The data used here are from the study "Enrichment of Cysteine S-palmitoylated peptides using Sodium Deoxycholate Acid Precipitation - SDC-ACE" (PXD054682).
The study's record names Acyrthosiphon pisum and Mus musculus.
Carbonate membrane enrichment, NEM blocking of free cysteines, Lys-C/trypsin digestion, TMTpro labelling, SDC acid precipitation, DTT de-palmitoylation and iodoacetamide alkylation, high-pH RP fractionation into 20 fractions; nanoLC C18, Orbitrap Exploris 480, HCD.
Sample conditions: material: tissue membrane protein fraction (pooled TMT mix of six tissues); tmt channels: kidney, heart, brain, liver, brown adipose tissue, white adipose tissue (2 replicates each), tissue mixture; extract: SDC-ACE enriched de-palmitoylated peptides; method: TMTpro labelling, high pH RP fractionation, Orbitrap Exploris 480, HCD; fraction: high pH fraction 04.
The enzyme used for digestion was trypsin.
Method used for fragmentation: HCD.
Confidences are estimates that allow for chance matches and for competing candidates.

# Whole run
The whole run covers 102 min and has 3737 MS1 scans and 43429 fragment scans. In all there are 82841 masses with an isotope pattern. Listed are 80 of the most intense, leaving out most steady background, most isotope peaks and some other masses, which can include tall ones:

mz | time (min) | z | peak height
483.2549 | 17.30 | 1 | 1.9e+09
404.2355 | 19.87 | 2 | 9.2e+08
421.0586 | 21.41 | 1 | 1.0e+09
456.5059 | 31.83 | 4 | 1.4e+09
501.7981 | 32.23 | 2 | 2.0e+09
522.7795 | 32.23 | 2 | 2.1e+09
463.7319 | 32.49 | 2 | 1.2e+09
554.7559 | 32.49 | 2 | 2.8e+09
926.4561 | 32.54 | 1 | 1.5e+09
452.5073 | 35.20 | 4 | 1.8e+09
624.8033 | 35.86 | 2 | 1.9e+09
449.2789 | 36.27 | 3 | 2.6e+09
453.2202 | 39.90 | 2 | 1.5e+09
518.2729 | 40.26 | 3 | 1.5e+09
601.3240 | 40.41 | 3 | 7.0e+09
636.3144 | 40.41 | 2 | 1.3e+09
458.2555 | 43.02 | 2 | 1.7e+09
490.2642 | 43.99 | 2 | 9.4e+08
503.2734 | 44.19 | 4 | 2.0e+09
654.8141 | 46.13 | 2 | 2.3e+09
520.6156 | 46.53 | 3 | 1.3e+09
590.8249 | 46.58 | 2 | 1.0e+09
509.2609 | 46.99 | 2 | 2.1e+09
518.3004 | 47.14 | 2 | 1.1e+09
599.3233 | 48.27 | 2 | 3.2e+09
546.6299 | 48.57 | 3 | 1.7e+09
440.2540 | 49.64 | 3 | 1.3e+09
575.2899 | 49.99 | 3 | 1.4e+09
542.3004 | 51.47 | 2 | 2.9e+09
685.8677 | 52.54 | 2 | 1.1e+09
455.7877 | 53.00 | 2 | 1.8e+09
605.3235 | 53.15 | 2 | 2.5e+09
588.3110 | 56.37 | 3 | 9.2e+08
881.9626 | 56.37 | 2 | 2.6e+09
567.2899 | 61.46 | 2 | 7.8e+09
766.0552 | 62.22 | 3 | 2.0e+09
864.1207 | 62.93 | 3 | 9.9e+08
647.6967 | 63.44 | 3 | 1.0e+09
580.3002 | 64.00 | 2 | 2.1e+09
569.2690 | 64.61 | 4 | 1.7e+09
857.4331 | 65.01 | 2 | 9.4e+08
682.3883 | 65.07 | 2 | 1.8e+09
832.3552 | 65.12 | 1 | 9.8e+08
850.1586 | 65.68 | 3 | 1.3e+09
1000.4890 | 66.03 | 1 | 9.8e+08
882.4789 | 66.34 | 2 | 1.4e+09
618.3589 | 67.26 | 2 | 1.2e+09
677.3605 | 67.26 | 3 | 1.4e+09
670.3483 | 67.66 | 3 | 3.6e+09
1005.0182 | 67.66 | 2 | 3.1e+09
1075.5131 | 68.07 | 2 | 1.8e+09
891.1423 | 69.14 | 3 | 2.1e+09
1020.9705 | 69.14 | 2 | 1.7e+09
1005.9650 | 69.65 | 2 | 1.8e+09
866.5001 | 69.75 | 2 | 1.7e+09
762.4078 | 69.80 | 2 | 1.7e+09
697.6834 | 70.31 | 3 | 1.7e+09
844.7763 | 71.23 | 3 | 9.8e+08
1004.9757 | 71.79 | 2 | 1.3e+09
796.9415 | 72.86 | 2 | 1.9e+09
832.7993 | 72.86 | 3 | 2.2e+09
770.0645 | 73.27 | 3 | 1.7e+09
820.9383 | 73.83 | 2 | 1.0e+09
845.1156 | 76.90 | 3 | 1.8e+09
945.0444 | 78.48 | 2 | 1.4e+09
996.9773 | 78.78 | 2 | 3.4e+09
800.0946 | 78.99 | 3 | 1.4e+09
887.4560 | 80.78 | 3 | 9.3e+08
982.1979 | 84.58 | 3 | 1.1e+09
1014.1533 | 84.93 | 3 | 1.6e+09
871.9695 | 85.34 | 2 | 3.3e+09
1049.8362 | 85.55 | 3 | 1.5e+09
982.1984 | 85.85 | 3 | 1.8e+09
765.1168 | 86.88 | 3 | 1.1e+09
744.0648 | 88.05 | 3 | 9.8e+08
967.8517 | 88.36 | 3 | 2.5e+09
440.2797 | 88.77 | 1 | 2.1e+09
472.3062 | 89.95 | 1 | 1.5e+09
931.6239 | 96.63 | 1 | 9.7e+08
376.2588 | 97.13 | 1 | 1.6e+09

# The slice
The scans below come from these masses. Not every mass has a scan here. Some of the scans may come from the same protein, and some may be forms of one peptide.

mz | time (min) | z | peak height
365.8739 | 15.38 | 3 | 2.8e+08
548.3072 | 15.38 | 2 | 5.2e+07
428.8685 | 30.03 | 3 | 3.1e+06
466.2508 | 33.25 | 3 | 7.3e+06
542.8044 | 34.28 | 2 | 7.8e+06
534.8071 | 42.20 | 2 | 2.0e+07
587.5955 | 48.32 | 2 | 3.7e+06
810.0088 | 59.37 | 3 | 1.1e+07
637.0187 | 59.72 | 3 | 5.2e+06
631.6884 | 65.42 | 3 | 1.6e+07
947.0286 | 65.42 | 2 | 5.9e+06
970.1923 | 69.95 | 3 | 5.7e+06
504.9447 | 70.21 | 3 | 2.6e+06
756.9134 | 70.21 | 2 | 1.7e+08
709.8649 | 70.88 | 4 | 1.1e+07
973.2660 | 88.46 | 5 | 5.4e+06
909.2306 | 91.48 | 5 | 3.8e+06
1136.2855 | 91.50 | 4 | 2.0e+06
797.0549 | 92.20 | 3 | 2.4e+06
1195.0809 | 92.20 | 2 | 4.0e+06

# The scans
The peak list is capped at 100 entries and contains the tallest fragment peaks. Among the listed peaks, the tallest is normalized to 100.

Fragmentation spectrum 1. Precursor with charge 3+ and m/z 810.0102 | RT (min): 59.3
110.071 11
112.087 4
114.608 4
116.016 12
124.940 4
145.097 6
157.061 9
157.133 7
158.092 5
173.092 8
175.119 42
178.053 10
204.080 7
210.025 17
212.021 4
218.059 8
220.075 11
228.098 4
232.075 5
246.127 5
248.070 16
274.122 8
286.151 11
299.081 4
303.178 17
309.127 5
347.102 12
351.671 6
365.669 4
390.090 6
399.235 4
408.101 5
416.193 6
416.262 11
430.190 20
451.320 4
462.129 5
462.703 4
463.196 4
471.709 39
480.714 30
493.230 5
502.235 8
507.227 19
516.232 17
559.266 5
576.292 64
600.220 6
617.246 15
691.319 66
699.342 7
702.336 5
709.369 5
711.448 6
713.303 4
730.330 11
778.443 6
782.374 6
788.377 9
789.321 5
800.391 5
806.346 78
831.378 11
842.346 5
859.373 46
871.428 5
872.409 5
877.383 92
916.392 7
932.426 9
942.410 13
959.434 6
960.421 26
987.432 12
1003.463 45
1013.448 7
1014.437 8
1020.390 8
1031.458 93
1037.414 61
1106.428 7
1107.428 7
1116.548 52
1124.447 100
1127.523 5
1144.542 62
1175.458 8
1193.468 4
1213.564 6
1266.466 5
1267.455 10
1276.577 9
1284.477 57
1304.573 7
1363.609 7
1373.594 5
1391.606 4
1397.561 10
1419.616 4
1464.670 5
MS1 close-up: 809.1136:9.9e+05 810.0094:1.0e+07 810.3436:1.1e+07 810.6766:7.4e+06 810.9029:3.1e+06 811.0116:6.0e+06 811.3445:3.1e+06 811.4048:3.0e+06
Sequences that fit:
  C[+57.0215]GENRLETALC[+57.0215]SC[+57.0215]ADDC[+57.0215]LQR	0.99
From: Ectonucleotide pyrophosphatase/phosphodiesterase family member 3 (Enpp3, Q6DYE8)
Annotation:
y1: 175.119
y2: 303.178
y3: 416.262
y4: 576.292
y5: 691.319
y6: 806.346
y7: 877.383
y8: 1037.414
y9: 1124.447
y10: 1284.477
y11: 1397.561
b2: 218.059
b3: 347.102
b5: 617.246
b5(2+): 309.127
b6: 730.330
b6(2+): 365.669
b7: 859.373
b7(2+): 430.190
b8: 960.421
b8(2+): 480.714
b9: 1031.458
b9(2+): 516.232
b10: 1144.542
b11: 1304.573
b12: 1391.606
y1-NH3: 158.092
y2-NH3: 286.151
y3-NH3: 399.235
y4-NH3: 559.266
y6-NH3: 789.321
y8-NH3: 1020.390
y9-H2O: 1106.428
y9-NH3: 1107.428
y10-H2O: 1266.466
y10-NH3: 1267.455
b5-NH3: 600.220
b6-NH3: 713.303
b7-NH3: 842.346
b8-H2O: 942.410
b8-H2O(2+): 471.709
b9-H2O: 1013.448
b9-NH3: 1014.437
b9-H2O(2+): 507.227
b10-NH3: 1127.523
b12-H2O: 1373.594
a6: 702.336
a7: 831.378
a8: 932.426
a9: 1003.463
a10: 1116.548
a11: 1276.577
a12: 1363.609
internal TA-CO: 145.097
internal TA: 173.092
internal C[+57.0215]A-CO: 204.080
internal C[+57.0215]S-CO: 220.075
internal C[+57.0215]A: 232.075
internal LC[+57.0215]-CO: 246.127
internal C[+57.0215]S: 248.070
internal LC[+57.0215]: 274.122
internal C[+57.0215]SC[+57.0215]-H2O: 390.090
internal C[+57.0215]SC[+57.0215]: 408.101
internal C[+57.0215]ADD: 462.129
R-NH3 immonium: 112.087

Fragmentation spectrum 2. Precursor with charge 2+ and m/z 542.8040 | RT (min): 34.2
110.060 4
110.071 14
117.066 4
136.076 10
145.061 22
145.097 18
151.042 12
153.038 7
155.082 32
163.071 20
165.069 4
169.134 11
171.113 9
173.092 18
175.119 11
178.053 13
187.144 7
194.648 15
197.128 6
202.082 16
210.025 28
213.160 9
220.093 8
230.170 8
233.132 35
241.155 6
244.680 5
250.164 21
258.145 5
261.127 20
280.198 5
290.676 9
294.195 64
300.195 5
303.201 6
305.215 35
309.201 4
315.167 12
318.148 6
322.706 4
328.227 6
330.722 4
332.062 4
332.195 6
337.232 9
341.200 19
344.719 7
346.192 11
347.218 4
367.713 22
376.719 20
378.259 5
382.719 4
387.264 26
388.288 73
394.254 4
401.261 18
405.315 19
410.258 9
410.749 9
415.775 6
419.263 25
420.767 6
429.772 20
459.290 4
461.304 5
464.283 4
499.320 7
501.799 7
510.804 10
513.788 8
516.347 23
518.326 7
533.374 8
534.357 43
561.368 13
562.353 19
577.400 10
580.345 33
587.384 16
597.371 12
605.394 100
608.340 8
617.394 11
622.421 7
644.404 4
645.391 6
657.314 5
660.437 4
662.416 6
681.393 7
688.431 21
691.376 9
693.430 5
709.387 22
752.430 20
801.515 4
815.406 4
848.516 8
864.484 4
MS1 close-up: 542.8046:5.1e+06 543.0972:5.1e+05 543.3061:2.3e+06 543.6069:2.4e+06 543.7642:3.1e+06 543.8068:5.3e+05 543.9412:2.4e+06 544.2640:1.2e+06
Sequences that fit:
  ATK[+304.2071]M[+15.9949]LGSG	0.98
From: Synaptosomal-associated protein 25 (Snap25, P60879)
Annotation:
y2: 163.071
y3: 220.093
b2: 173.092
b3: 605.394
b4: 752.430
b4(2+): 376.719
y2-H2O: 145.061
y3-H2O: 202.082
y4-H2O: 315.167
y6-CH4SO: 848.516
b2-H2O: 155.082
b3-H2O: 587.384
b4-CH4SO: 688.431
b4-H2O(2+): 367.713
b5-CH4SO: 801.515
a2: 145.097
a3: 577.400
parent-CH4SO(2+): 510.804
internal LGS: 258.145
internal M[+15.9949]LG: 318.148
internal TK[+304.2071]M[+15.9949]: 681.393
internal K[+304.2071]M[+15.9949]L: 693.430
whole tag: 305.215

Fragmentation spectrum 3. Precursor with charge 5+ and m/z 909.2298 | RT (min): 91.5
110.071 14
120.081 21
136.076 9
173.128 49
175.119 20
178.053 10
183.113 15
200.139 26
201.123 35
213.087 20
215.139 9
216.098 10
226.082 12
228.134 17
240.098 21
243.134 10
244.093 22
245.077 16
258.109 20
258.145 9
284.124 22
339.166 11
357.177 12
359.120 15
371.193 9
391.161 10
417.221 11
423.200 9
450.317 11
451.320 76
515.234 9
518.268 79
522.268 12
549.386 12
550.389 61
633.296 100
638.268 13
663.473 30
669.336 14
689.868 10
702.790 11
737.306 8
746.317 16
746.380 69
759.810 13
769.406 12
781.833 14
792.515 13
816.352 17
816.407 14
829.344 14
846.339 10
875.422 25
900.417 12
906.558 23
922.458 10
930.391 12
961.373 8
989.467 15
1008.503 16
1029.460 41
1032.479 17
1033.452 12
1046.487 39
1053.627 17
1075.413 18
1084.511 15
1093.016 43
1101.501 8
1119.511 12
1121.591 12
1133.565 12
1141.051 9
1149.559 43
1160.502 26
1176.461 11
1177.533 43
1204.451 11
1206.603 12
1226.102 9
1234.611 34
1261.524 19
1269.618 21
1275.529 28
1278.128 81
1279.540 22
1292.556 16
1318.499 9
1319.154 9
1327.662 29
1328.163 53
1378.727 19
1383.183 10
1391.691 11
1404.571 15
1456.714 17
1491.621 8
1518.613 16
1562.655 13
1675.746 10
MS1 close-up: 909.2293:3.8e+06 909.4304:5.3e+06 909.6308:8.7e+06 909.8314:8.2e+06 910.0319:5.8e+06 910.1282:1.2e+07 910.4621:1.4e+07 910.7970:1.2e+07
Sequences that fit:
  VTNDARENEMDENLEQVSGIIGNLRHMALDMGNEIDTQNR	0.99
From: Synaptosomal-associated protein 25 (Snap25, P60879)
Annotation:
y1: 175.119
y3: 417.221
y4: 518.268
y5: 633.296
y6: 746.380
y7: 875.422
y8: 989.467
y9: 1046.487
y10: 1177.533
y11: 1292.556
y19(2+): 1093.016
y20(2+): 1149.559
y22(2+): 1234.611
y23(2+): 1278.128
y24(2+): 1327.662
y25(2+): 1391.691
b2: 201.123
b8: 900.417
b9: 1029.460
b9(2+): 515.234
b10: 1160.502
b11: 1275.529
b11(2+): 638.268
b12: 1404.571
b12(2+): 702.790
b13: 1518.613
b13(2+): 759.810
b14(2+): 816.352
y19-NH3(2+): 1084.511
y20-NH3(2+): 1141.051
y22-NH3(2+): 1226.102
y23-NH3(2+): 1269.618
y24-NH3(2+): 1319.154
y25-NH3(2+): 1383.183
b2-H2O: 183.113
a2: 173.128
internal NL-CO: 200.139
internal LE-CO: 215.139
internal TN: 216.098
internal EN-H2O: 226.082
internal NL: 228.134
internal EQ-H2O: 240.098
internal LE: 243.134
internal EN: 244.093
internal DE: 245.077
internal EQ: 258.109
internal SGI: 258.145
internal ENL-H2O: 339.166
internal ENL: 357.177
internal DEN: 359.120
internal LEQ: 371.193
H immonium: 110.071
y24(2+)+i: 1328.163

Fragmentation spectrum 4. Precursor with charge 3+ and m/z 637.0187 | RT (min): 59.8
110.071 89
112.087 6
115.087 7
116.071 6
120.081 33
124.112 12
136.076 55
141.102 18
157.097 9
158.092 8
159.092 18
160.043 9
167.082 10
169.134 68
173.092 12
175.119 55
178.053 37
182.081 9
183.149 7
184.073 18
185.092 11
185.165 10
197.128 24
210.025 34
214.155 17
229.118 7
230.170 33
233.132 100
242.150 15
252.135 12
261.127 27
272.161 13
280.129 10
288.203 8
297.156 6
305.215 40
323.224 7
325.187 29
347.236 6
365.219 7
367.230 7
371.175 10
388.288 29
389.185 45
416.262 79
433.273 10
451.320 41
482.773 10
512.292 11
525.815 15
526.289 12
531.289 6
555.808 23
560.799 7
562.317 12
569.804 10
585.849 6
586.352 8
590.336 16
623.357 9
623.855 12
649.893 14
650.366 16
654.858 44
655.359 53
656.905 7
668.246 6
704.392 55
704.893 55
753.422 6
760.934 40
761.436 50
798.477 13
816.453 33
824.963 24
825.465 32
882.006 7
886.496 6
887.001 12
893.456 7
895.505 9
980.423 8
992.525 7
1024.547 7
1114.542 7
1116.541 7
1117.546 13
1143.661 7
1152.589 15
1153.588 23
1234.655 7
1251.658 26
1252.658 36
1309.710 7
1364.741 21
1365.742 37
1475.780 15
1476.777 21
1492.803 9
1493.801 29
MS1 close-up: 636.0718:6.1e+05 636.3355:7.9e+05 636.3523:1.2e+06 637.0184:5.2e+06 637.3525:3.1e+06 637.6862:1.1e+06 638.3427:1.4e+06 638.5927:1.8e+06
Sequences that fit:
  M[+15.9949]LQLVEESK[+304.2071]DAGIR	0.99
From: Synaptosomal-associated protein 25 (Snap25, P60879)
Annotation:
y1: 175.119
y2: 288.203
y4: 416.262
y5: 531.289
y7(2+): 525.815
y8(2+): 590.336
y9(2+): 654.858
y10(2+): 704.392
y11(2+): 760.934
y12(2+): 824.963
b2: 261.127
b3: 389.185
y1-NH3: 158.092
y12-NH3(2+): 816.453
b2-CH4SO: 197.128
b3-CH4SO: 325.187
b3-H2O: 371.175
b10-H2O: 1475.780
a2: 233.132
internal AGI: 242.150
R-NH3 immonium: 112.087
whole tag: 305.215
y9(2+)+i: 655.359
y10(2+)+i: 704.893
y11(2+)+i: 761.436
y12(2+)+i: 825.465
b10-H2O+i: 1476.777

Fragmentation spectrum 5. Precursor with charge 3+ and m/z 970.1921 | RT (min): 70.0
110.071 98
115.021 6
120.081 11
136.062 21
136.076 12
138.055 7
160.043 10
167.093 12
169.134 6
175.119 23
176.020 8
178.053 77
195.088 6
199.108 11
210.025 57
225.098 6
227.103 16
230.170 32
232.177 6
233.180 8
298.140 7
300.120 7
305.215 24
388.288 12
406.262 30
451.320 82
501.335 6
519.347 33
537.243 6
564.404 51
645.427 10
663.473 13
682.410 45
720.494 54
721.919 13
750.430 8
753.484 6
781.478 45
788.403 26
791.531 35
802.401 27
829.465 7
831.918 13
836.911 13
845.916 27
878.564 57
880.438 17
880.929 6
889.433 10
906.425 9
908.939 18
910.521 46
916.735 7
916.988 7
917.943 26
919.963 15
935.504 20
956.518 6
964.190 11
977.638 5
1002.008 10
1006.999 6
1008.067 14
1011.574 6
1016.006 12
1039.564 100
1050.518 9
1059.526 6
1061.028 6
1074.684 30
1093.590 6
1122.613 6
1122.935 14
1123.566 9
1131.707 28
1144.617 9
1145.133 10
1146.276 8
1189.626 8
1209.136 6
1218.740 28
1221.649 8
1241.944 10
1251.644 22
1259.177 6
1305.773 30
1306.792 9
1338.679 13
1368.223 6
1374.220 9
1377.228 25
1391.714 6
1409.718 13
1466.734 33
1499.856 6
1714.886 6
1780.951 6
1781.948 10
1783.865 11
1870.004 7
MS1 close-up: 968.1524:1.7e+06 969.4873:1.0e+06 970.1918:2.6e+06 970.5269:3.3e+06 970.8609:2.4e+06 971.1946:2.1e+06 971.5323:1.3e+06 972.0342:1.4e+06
Sequences that fit:
  [+304.2071]-TIYVEEPDSAGHSSGPVSAGVIK[+304.2071]	0.99
From: Ectonucleotide pyrophosphatase/phosphodiesterase family member 3 (Enpp3, Q6DYE8)
Annotation:
y1: 451.320
y2: 564.404
y3: 663.473
y4: 720.494
y5: 791.531
y6: 878.564
y7: 977.638
y8: 1074.684
y9: 1131.707
y10: 1218.740
y11: 1305.773
y12(2+): 721.919
y13: 1499.856
y13(2+): 750.430
y15(2+): 829.465
y17: 1870.004
y17(2+): 935.504
b1: 406.262
b2: 519.347
b3: 682.410
b4: 781.478
b5: 910.521
b6: 1039.564
b8: 1251.644
b9: 1338.679
b10: 1409.718
b11: 1466.734
b12(2+): 802.401
b13(2+): 845.916
b14(2+): 889.433
b15(2+): 917.943
b17(2+): 1016.006
b18(2+): 1059.526
b2-H2O: 501.335
b10-H2O: 1391.714
b13-H2O(2+): 836.911
b15-H2O(2+): 908.939
b17-H2O(2+): 1006.999
b18-H2O(2+): 1050.518
a4: 753.484
a6: 1011.574
parent-H2O(3+): 964.190
internal GH-CO: 167.093
internal GH: 195.088
internal EP-CO: 199.108
internal HS: 225.098
internal EP: 227.103
internal PDS: 300.120
H immonium: 110.071
Y immonium: 136.076
whole tag: 305.215

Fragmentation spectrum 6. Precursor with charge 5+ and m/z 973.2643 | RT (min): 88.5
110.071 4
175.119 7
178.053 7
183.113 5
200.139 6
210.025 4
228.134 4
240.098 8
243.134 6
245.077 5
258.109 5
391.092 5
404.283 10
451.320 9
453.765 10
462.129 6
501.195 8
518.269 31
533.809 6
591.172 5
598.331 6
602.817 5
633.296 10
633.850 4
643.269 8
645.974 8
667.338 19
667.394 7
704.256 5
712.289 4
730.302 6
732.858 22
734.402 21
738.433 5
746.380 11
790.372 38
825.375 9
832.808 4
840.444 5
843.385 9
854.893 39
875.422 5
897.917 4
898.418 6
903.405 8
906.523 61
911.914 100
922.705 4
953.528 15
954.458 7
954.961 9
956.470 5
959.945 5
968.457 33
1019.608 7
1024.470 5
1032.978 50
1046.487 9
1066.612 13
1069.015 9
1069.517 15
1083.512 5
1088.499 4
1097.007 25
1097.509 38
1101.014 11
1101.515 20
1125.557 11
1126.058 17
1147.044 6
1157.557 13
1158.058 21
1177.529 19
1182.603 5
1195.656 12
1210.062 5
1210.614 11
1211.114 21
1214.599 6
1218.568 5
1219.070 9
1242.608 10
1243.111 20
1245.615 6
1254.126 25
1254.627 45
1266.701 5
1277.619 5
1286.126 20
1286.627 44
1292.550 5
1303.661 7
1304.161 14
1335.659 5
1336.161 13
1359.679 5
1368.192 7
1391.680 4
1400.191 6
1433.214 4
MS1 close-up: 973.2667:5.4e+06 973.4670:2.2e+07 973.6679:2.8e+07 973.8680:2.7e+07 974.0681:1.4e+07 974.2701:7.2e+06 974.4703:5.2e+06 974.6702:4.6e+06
Compared with scan 3, this peptide measures about 320.17 Da heavier. The peaks in common include that scan's y1, y4, y5, y6, y7, y9, y10 and y11.
Sequences that fit:
  [+304.2071]-VTNDARENEMDENLEQVSGIIGNLRHM[+15.9949]ALDMGNEIDTQNR	0.98
From: Synaptosomal-associated protein 25 (Snap25, P60879)
Annotation:
y1: 175.119
y4: 518.269
y5: 633.296
y6: 746.380
y7: 875.422
y9: 1046.487
y10: 1177.529
y11: 1292.550
y19(2+): 1101.014
y20(2+): 1157.557
y22(2+): 1242.608
y23(2+): 1286.126
y24(2+): 1335.659
b1: 404.283
b4: 734.402
b8(2+): 602.817
b9(2+): 667.338
b10(2+): 732.858
b11(2+): 790.372
b12(2+): 854.893
b13(2+): 911.914
b14(2+): 968.457
b15(2+): 1032.978
b16(2+): 1097.007
b19(2+): 1218.568
y19-CH4SO(2+): 1069.015
y20-CH4SO(2+): 1125.557
y22-CH4SO(2+): 1210.614
y23-CH4SO(2+): 1254.126
y23-NH3(2+): 1277.619
y24-CH4SO(2+): 1303.661
b13-NH3(2+): 903.405
b14-NH3(2+): 959.945
b15-NH3(2+): 1024.470
b16-NH3(2+): 1088.499
b19-NH3(2+): 1210.062
internal NL-CO: 200.139
internal NL: 228.134
internal EQ-H2O: 240.098
internal LE: 243.134
internal DE: 245.077
internal EQ: 258.109
H immonium: 110.071
y19-CH4SO(2+)+i: 1069.517
b16(2+)+i: 1097.509
y19(2+)+i: 1101.515
y20-CH4SO(2+)+i: 1126.058
y20(2+)+i: 1158.058
y22-CH4SO(2+)+i: 1211.114
b19(2+)+i: 1219.070
y22(2+)+i: 1243.111
y23-CH4SO(2+)+i: 1254.627
y23(2+)+i: 1286.627
y24-CH4SO(2+)+i: 1304.161
y24(2+)+i: 1336.161

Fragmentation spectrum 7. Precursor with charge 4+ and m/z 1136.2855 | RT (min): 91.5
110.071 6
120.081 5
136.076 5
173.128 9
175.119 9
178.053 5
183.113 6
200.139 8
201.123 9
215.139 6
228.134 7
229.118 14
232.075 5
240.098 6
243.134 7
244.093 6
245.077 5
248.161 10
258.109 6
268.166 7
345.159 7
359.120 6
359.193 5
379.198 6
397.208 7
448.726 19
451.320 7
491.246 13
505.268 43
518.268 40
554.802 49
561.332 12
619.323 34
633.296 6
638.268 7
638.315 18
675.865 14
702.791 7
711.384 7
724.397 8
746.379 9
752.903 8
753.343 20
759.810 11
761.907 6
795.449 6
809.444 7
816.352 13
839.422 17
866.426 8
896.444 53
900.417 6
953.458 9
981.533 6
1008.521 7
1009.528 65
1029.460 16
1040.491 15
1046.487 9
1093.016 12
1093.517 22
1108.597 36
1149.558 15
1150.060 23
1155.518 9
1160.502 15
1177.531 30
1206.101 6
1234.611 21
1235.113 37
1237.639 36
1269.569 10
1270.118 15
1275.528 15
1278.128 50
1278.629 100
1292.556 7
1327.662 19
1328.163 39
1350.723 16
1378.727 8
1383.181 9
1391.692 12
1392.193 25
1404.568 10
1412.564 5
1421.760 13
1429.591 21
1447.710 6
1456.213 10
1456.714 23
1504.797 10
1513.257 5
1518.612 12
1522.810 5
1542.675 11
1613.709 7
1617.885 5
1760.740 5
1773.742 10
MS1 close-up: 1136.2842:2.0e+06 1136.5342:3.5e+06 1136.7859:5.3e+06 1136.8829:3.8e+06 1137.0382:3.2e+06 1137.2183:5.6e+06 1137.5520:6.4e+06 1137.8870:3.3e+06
Same neutral mass as scan 3, in a different charge state and at about the same time. Shared peaks include scan 3's y10, y11, y19(2+), y20(2+), y22(2+), y23(2+), y24(2+) and y25(2+).
Sequences that fit:
  VTNDARENEMDENLEQVSGIIGNLRHMALDMGNEIDTQNR	0.99
From: Synaptosomal-associated protein 25 (Snap25, P60879)
Annotation:
y1: 175.119
y4: 518.268
y5: 633.296
y6: 746.379
y9: 1046.487
y10: 1177.531
y11: 1292.556
y19(2+): 1093.016
y20(2+): 1149.558
y21(2+): 1206.101
y22(2+): 1234.611
y23(2+): 1278.128
y24(2+): 1327.662
y25(2+): 1391.692
y26(2+): 1456.213
b2: 201.123
b8: 900.417
b9: 1029.460
b10: 1160.502
b11: 1275.528
b11(2+): 638.268
b12: 1404.568
b12(2+): 702.791
b13: 1518.612
b13(2+): 759.810
b14(2+): 816.352
b15: 1760.740
y25-NH3(2+): 1383.181
y26-NH3(2+): 1447.710
b2-H2O: 183.113
a2: 173.128
internal DEN: 359.120
H immonium: 110.071
y19(2+)+i: 1093.517
y20(2+)+i: 1150.060
y22(2+)+i: 1235.113
y23(2+)+i: 1278.629
y24(2+)+i: 1328.163
y25(2+)+i: 1392.193
y26(2+)+i: 1456.714

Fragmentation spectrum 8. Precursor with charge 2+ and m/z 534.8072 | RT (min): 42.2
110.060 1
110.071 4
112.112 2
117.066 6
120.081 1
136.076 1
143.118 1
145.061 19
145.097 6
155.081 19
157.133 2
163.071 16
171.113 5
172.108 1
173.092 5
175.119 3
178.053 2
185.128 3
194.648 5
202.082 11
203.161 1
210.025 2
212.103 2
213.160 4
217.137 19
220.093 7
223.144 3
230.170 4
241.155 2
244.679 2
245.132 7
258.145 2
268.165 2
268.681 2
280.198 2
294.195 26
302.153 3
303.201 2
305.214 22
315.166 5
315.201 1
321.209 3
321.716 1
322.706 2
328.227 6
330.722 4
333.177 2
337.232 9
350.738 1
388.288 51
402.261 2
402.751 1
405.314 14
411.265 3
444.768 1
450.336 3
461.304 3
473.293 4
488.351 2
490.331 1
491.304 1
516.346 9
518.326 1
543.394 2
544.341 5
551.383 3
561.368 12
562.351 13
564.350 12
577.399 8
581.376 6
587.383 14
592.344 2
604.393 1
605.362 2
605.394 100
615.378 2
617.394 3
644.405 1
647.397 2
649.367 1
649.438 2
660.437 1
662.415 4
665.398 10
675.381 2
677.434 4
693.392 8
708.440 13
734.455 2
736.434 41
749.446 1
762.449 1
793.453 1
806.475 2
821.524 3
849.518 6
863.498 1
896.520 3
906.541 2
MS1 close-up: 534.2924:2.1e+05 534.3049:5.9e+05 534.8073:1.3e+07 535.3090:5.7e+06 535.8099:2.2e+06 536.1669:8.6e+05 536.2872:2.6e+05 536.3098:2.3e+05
Compared with scan 2, this peptide measures about 15.99 Da lighter. Recurring here: that scan's b2, b3, y2 and y3. Shifted by that mass: that scan's b4 to 736.434.
Sequences that fit:
  ATK[+304.2071]MLGSG	0.95
From: Synaptosomal-associated protein 25 (Snap25, P60879)
Annotation:
y2: 163.071
y3: 220.093
y4: 333.177
y6: 896.520
b2: 173.092
b3: 605.394
b4: 736.434
b5: 849.518
b6: 906.541
y2-H2O: 145.061
y3-H2O: 202.082
y4-H2O: 315.166
b2-H2O: 155.081
b3-H2O: 587.383
b6-H2O(2+): 444.768
a2: 145.097
a3: 577.399
a4: 708.440
a5: 821.524
internal LG-CO: 143.118
internal LG: 171.113
internal ML-CO: 217.137
internal ML: 245.132
internal LGS: 258.145
internal MLG: 302.153
internal K[+304.2071]M: 564.350
internal TK[+304.2071]M: 665.398
internal K[+304.2071]ML: 677.434
internal K[+304.2071]MLG: 734.455
whole tag: 305.214

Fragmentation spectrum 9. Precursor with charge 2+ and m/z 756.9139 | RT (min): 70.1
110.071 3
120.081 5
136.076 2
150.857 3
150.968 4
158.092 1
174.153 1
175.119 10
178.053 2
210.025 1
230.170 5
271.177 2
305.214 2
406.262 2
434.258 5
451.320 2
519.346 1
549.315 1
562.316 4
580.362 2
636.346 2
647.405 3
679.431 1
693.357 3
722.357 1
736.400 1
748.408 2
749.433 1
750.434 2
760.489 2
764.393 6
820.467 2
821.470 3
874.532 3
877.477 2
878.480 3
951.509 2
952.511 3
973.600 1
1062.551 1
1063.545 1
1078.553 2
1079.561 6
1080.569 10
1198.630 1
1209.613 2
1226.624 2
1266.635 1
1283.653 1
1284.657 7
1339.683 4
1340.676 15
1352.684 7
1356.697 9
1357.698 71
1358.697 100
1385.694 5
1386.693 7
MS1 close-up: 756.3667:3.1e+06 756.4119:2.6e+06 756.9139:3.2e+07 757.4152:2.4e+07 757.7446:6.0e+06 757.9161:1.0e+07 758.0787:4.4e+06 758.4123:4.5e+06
Sequences that fit:
  [+304.2071]-EQMAISGGFIR	0.99
From: Synaptosomal-associated protein 25 (Snap25, P60879)
Annotation:
y1: 175.119
y5: 549.315
y6: 636.346
y7: 749.433
y8: 820.467
y9: 951.509
y10: 1079.561
b1: 434.258
b2: 562.316
b3: 693.357
b4: 764.393
b5: 877.477
b8: 1078.553
y1-NH3: 158.092
y2-NH3: 271.177
a1: 406.262
a4: 736.400
F immonium: 120.081
whole tag: 305.214
Apparently also in the isolation window: [+304.2071]-TIQLNVC[+57.0215]NSEEVEK[+304.2071] [z=3] - y1 451.320, b2 519.346, y2 580.362, b3 647.405, y3 679.431, b4 760.489, b5 874.532, b6 973.600

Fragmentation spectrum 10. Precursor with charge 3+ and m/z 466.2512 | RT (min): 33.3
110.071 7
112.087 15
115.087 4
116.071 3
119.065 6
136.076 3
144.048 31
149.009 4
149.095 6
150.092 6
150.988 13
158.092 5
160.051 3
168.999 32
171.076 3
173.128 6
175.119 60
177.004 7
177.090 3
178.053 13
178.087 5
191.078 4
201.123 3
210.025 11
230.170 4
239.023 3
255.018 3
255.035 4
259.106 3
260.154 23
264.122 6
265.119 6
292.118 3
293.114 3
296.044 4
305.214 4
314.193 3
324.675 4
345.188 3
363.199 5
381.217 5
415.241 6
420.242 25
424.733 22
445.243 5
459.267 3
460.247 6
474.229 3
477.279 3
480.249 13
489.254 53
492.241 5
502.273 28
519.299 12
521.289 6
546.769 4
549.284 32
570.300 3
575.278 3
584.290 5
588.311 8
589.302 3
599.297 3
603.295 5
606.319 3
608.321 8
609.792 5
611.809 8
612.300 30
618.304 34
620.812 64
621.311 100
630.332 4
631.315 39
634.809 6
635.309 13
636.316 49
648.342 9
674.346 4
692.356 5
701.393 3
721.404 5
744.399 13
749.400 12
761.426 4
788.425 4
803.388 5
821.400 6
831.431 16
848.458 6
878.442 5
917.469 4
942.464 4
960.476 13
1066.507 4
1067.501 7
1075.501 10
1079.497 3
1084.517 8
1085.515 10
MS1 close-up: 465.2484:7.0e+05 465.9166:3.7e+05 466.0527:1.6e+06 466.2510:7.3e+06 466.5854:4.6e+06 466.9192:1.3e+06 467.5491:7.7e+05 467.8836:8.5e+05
Sequences that fit:
  [+304.2071]-DESLESTRR	0.99
From: Synaptosomal-associated protein 25 (Snap25, P60879) (or a close relative)
Annotation:
y1: 175.119
y4: 519.299
y4(2+): 260.154
y5: 648.342
y5(2+): 324.675
y6: 761.426
y6(2+): 381.217
y7: 848.458
y7(2+): 424.733
y8(2+): 489.254
b1: 420.242
b2: 549.284
b3: 636.316
b4: 749.400
b5: 878.442
b8(2+): 611.809
y1-NH3: 158.092
y2-NH3: 314.193
y3-NH3: 415.241
y4-NH3: 502.273
y5-H2O: 630.332
y5-NH3: 631.315
y6-NH3: 744.399
y7-NH3: 831.431
y8-NH3: 960.476
y8-H2O(2+): 480.249
b3-H2O: 618.304
a2: 521.289
a3: 608.321
a4: 721.404
parent-H2O(3+): 460.247
internal SL-CO: 173.128
internal SL: 201.123
internal STR: 345.188
internal ESTR: 474.229
R-NH3 immonium: 112.087
whole tag: 305.214

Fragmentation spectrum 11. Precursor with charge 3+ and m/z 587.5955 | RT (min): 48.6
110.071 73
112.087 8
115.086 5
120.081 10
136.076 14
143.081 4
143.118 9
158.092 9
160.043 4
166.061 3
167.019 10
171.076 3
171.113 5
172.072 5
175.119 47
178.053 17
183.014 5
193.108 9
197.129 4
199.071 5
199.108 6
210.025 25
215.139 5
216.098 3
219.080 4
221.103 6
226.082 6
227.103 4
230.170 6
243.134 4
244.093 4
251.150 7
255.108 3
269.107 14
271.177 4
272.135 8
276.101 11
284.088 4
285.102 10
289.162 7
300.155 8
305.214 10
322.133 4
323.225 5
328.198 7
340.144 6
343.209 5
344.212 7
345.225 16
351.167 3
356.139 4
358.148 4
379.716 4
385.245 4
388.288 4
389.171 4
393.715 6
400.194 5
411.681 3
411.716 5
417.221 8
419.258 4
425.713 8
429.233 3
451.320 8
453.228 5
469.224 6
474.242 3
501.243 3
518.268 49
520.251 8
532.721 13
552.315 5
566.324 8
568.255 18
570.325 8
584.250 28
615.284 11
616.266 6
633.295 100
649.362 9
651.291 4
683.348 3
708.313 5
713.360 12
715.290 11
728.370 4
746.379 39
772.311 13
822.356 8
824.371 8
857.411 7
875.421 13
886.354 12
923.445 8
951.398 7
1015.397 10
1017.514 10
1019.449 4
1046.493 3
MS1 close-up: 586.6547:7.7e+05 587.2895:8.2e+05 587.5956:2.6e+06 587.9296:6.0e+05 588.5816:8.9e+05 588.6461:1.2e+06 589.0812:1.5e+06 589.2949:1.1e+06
Relative to scan 6, this peptide measures about 3101.52 Da lighter. Shared peaks include that scan's y1, y4, y5, y6, y7 and y9.
Sequences that fit:
  HMALDM[+15.9949]GNEIDTQNR	0.98
From: Synaptosomal-associated protein 25 (Snap25, P60879)
Annotation:
y1: 175.119
y2: 289.162
y3: 417.221
y4: 518.268
y5: 633.295
y6: 746.379
y7: 875.421
y9: 1046.493
b2: 269.107
b3: 340.144
b4: 453.228
b5: 568.255
b6: 715.290
b6(2+): 358.148
b7: 772.311
b8: 886.354
b9: 1015.397
y1-NH3: 158.092
y2-NH3: 272.135
y3-NH3: 400.194
y4-NH3: 501.243
y5-H2O: 615.284
y5-NH3: 616.266
y6-H2O: 728.370
y7-H2O: 857.411
b3-H2O: 322.133
b6-CH4SO: 651.291
b7-CH4SO: 708.313
b8-CH4SO: 822.356
b9-CH4SO: 951.398
internal GN: 172.072
internal EI-CO: 215.139
internal NE-CO: 216.098
internal NE-H2O: 226.082
internal EI: 243.134
internal NE: 244.093
internal ALD: 300.155
H immonium: 110.071
R-NH3 immonium: 112.087

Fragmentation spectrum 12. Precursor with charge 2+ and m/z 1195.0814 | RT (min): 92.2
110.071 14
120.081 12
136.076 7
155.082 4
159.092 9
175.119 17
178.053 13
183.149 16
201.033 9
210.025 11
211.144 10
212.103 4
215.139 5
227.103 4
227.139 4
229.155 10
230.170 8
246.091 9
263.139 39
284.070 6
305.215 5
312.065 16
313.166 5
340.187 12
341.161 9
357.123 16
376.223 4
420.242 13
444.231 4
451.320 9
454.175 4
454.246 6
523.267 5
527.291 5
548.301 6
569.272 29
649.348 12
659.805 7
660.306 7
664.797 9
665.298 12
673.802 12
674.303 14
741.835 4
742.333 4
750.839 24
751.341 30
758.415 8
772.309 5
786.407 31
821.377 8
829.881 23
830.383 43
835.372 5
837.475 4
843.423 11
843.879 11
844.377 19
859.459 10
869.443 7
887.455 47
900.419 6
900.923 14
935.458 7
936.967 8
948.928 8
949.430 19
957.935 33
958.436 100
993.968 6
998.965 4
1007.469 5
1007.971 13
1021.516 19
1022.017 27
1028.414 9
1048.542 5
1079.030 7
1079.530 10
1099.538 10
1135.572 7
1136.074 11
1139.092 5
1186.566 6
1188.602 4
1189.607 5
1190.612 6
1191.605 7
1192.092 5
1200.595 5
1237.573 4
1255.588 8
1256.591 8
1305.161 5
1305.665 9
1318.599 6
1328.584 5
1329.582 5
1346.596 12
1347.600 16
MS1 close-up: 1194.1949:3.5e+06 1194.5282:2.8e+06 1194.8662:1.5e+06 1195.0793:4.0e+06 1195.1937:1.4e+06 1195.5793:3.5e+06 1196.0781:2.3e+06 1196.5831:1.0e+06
Sequences that fit:
  [+304.2071]-DQTHTPDSC[+57.0215]PGWLDVLPF	0.99
From: Ectonucleotide pyrophosphatase/phosphodiesterase family member 3 (Enpp3, Q6DYE8)
Annotation:
y2: 263.139
y3: 376.223
b1: 420.242
b2: 548.301
b3: 649.348
b4: 786.407
b5: 887.455
b7: 1099.538
b8: 1186.566
b9: 1346.596
b9(2+): 673.802
b11(2+): 750.839
b12(2+): 843.879
b13(2+): 900.419
b14(2+): 957.935
b15(2+): 1007.469
b5-H2O: 869.443
b9-H2O: 1328.584
b9-NH3: 1329.582
b9-H2O(2+): 664.797
b11-H2O(2+): 741.835
b11-NH3(2+): 742.333
b12-NH3(2+): 835.372
b14-H2O(2+): 948.928
b14-NH3(2+): 949.430
a4: 758.415
a5: 859.459
a9: 1318.599
internal PGW: 341.161
internal PGWL: 454.246
internal PGWLD: 569.272
H immonium: 110.071
F immonium: 120.081
W immonium: 159.092
whole tag: 305.215
b9-H2O(2+)+i: 665.298
b9(2+)+i: 674.303
b11(2+)+i: 751.341
b12(2+)+i: 844.377
b9+i: 1347.600

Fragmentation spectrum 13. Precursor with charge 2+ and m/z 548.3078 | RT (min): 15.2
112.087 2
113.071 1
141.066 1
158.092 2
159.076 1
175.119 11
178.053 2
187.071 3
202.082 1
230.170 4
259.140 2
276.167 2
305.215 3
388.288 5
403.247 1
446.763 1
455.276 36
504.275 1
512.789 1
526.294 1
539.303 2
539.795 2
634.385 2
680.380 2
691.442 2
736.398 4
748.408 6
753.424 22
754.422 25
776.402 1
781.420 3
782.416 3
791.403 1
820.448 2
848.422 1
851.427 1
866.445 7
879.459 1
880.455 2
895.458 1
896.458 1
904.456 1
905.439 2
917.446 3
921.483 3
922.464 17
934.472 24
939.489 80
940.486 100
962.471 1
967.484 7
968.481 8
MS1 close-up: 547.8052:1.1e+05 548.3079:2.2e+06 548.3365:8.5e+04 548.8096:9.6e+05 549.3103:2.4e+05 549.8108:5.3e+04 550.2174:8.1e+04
Sequences that fit:
  ADSNK[+304.2071]TR	0.90
From: Synaptosomal-associated protein 25 (Snap25, P60879)
Annotation:
y1: 175.119
y2: 276.167
y5(2+): 455.276
y6(2+): 512.789
b2: 187.071
b5: 820.448
y1-NH3: 158.092
y2-NH3: 259.140
y3-NH3: 691.442
y4-NH3(2+): 403.247
y5-NH3(2+): 446.763
y6-NH3(2+): 504.275
a2: 159.076
parent-H2O(2+): 539.303
parent-NH3(2+): 539.795
R-NH3 immonium: 112.087
whole tag: 305.215

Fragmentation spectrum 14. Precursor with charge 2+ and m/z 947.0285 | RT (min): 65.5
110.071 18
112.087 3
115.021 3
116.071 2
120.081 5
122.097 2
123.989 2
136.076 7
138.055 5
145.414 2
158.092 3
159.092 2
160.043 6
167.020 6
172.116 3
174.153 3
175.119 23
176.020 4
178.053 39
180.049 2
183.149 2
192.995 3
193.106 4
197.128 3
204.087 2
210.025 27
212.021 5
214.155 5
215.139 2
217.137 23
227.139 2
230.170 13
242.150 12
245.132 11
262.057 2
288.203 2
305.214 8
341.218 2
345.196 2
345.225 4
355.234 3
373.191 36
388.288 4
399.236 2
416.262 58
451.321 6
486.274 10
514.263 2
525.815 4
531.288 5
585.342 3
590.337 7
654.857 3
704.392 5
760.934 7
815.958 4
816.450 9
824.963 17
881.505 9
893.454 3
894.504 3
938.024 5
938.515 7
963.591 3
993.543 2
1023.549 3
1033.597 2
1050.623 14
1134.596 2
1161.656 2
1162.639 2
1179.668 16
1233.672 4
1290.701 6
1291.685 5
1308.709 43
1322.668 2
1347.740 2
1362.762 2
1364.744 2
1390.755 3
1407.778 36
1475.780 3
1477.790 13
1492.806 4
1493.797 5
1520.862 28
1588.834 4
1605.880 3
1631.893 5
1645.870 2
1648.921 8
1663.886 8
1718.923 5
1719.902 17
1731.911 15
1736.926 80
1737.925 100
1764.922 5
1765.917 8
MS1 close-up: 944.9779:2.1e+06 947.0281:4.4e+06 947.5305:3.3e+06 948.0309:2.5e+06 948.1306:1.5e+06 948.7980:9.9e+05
Compared with scan 4, this peptide measures about 15.99 Da lighter. Shared peaks include scan 4's y4, y5, y7(2+), y8(2+), y9(2+), y10(2+), y11(2+) and y12(2+). Shifted by that mass: scan 4's b2 to 245.132, b3 to 373.191.
Sequences that fit:
  MLQLVEESK[+304.2071]DAGIR	0.99
From: Synaptosomal-associated protein 25 (Snap25, P60879)
Annotation:
y1: 175.119
y2: 288.203
y3: 345.225
y4: 416.262
y5: 531.288
y6: 963.591
y7: 1050.623
y7(2+): 525.815
y8: 1179.668
y8(2+): 590.337
y9: 1308.709
y9(2+): 654.857
y10: 1407.778
y10(2+): 704.392
y11: 1520.862
y11(2+): 760.934
y12: 1648.921
y12(2+): 824.963
y13(2+): 881.505
b2: 245.132
b3: 373.191
b4: 486.274
b5: 585.342
b9: 1362.762
b10: 1477.790
b13: 1718.923
y1-NH3: 158.092
y4-NH3: 399.236
y5-NH3: 514.263
y7-NH3: 1033.597
y8-H2O: 1161.656
y8-NH3: 1162.639
y9-H2O: 1290.701
y9-NH3: 1291.685
y10-NH3: 1390.755
y12-NH3: 1631.893
y12-H2O(2+): 815.958
y12-NH3(2+): 816.450
b12-NH3: 1588.834
a2: 217.137
a3: 345.196
parent-H2O(2+): 938.024
parent-NH3(2+): 938.515
internal LQ-CO: 214.155
internal LQ: 242.150
internal QLV: 341.218
internal LQL: 355.234
R-NH3 immonium: 112.087
whole tag: 305.214

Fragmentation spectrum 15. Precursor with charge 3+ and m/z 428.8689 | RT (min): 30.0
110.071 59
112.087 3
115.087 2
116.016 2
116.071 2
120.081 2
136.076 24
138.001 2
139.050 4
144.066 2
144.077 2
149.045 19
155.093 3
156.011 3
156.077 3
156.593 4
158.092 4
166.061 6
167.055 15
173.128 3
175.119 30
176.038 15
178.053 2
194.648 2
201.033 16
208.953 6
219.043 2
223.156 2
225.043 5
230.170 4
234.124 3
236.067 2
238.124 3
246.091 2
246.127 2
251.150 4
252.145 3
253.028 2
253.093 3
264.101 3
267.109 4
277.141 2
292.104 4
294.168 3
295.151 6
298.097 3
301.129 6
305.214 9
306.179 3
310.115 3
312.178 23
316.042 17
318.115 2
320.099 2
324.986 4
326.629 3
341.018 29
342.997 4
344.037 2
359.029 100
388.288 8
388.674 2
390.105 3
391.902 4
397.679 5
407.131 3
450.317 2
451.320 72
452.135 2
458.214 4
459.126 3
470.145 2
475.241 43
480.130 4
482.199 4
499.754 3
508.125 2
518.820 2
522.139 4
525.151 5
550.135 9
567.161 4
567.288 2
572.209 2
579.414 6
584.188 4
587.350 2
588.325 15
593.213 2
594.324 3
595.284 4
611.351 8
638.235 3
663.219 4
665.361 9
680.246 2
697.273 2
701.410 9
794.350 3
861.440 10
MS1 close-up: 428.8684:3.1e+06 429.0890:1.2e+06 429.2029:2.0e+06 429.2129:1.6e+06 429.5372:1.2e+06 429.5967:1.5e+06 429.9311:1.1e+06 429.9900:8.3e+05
Sequences that fit:
  NGDHC[+57.0215]LLYHR	0.99
From: Ectonucleotide pyrophosphatase/phosphodiesterase family member 3 (Enpp3, Q6DYE8)
Annotation:
y1: 175.119
y2: 312.178
y2(2+): 156.593
y3: 475.241
y3(2+): 238.124
y4: 588.325
y5: 701.410
y6: 861.440
y7(2+): 499.754
b5: 584.188
b6: 697.273
y1-NH3: 158.092
y2-H2O: 294.168
y2-NH3: 295.151
y3-NH3: 458.214
b4-NH3: 407.131
b5-NH3: 567.161
b6-NH3: 680.246
a2: 144.077
internal GDH: 310.115
internal GDHC[+57.0215]: 470.145
H immonium: 110.071
R-NH3 immonium: 112.087
Y immonium: 136.076

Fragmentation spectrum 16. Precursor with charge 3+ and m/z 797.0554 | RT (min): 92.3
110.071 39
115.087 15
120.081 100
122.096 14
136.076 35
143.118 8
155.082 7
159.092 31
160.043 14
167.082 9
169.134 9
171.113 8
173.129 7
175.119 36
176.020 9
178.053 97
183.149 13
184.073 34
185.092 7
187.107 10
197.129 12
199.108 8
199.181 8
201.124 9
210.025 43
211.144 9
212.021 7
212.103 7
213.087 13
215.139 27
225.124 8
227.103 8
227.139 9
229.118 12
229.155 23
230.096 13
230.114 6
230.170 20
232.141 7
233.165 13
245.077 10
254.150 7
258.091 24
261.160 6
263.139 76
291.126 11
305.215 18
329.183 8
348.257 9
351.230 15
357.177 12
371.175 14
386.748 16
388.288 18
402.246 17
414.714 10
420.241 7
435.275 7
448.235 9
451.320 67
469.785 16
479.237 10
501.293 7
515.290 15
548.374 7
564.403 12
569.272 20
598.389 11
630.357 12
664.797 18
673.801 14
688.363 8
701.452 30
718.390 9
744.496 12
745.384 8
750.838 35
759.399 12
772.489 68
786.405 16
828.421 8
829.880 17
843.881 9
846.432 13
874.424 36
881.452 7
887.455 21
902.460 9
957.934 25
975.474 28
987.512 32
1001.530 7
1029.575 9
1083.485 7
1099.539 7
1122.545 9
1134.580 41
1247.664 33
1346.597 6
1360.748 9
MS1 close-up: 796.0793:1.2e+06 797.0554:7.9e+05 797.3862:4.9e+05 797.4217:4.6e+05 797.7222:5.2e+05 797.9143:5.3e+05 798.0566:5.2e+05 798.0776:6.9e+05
Same neutral mass as scan 12, in a different charge state and at about the same time. The peaks in common include scan 12's b5, b7, b9, b9(2+), b11(2+), b12(2+), b14(2+) and y2.
Sequences that fit:
  [+304.2071]-DQTHTPDSC[+57.0215]PGWLDVLPF	0.99
From: Ectonucleotide pyrophosphatase/phosphodiesterase family member 3 (Enpp3, Q6DYE8)
Annotation:
y2: 263.139
b1: 420.241
b4: 786.405
b5: 887.455
b7: 1099.539
b9: 1346.597
b9(2+): 673.801
b11(2+): 750.838
b12(2+): 843.881
b14(2+): 957.934
b9-H2O(2+): 664.797
internal PGWLD: 569.272
H immonium: 110.071
F immonium: 120.081
W immonium: 159.092
whole tag: 305.215

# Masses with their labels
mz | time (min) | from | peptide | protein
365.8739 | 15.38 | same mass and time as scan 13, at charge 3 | ADSNK[+304.2071]TR | Snap25
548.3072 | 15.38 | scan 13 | ADSNK[+304.2071]TR | Snap25
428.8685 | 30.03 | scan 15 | NGDHC[+57.0215]LLYHR | Enpp3
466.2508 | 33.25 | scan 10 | [+304.2071]-DESLESTRR | Snap25 (or a close relative)
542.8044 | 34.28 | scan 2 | ATK[+304.2071]M[+15.9949]LGSG | Snap25
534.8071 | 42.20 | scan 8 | ATK[+304.2071]MLGSG | Snap25
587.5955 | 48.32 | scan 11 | HMALDM[+15.9949]GNEIDTQNR | Snap25
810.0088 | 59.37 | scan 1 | C[+57.0215]GENRLETALC[+57.0215]SC[+57.0215]ADDC[+57.0215]LQR | Enpp3
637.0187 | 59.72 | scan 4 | M[+15.9949]LQLVEESK[+304.2071]DAGIR | Snap25
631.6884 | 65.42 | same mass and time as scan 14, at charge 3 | MLQLVEESK[+304.2071]DAGIR | Snap25
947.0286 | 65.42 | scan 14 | MLQLVEESK[+304.2071]DAGIR | Snap25
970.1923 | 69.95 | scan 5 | [+304.2071]-TIYVEEPDSAGHSSGPVSAGVIK[+304.2071] | Enpp3
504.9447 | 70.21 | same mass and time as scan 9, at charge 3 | [+304.2071]-EQMAISGGFIR | Snap25
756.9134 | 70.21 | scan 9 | [+304.2071]-EQMAISGGFIR | Snap25
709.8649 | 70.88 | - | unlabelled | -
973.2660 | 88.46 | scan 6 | [+304.2071]-VTNDARENEMDENLEQVSGIIGNLRHM[+15.9949]ALDMGNEIDTQNR | Snap25
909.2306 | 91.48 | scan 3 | VTNDARENEMDENLEQVSGIIGNLRHMALDMGNEIDTQNR | Snap25
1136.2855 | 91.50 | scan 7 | VTNDARENEMDENLEQVSGIIGNLRHMALDMGNEIDTQNR | Snap25
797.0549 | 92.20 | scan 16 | [+304.2071]-DQTHTPDSC[+57.0215]PGWLDVLPF | Enpp3
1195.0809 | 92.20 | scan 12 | [+304.2071]-DQTHTPDSC[+57.0215]PGWLDVLPF | Enpp3

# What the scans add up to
- Scans 1, 5, 12, 15 and 16: 4 peptides of Ectonucleotide pyrophosphatase/phosphodiesterase family member 3 (Enpp3, Q6DYE8). These scans cover residues 103-122, 318-340, 619-628 and 788-805 of its 874 residues.
- Scans 2, 3, 4, 6, 7, 8, 9, 10, 11, 13 and 14: 7 peptides of Synaptosomal-associated protein 25 (Snap25, P60879). These scans cover residues 23-45, 125-135, 137-176, 185-191 and 199-206 of its 206 residues. 1 of the peptides could also come from a close relative.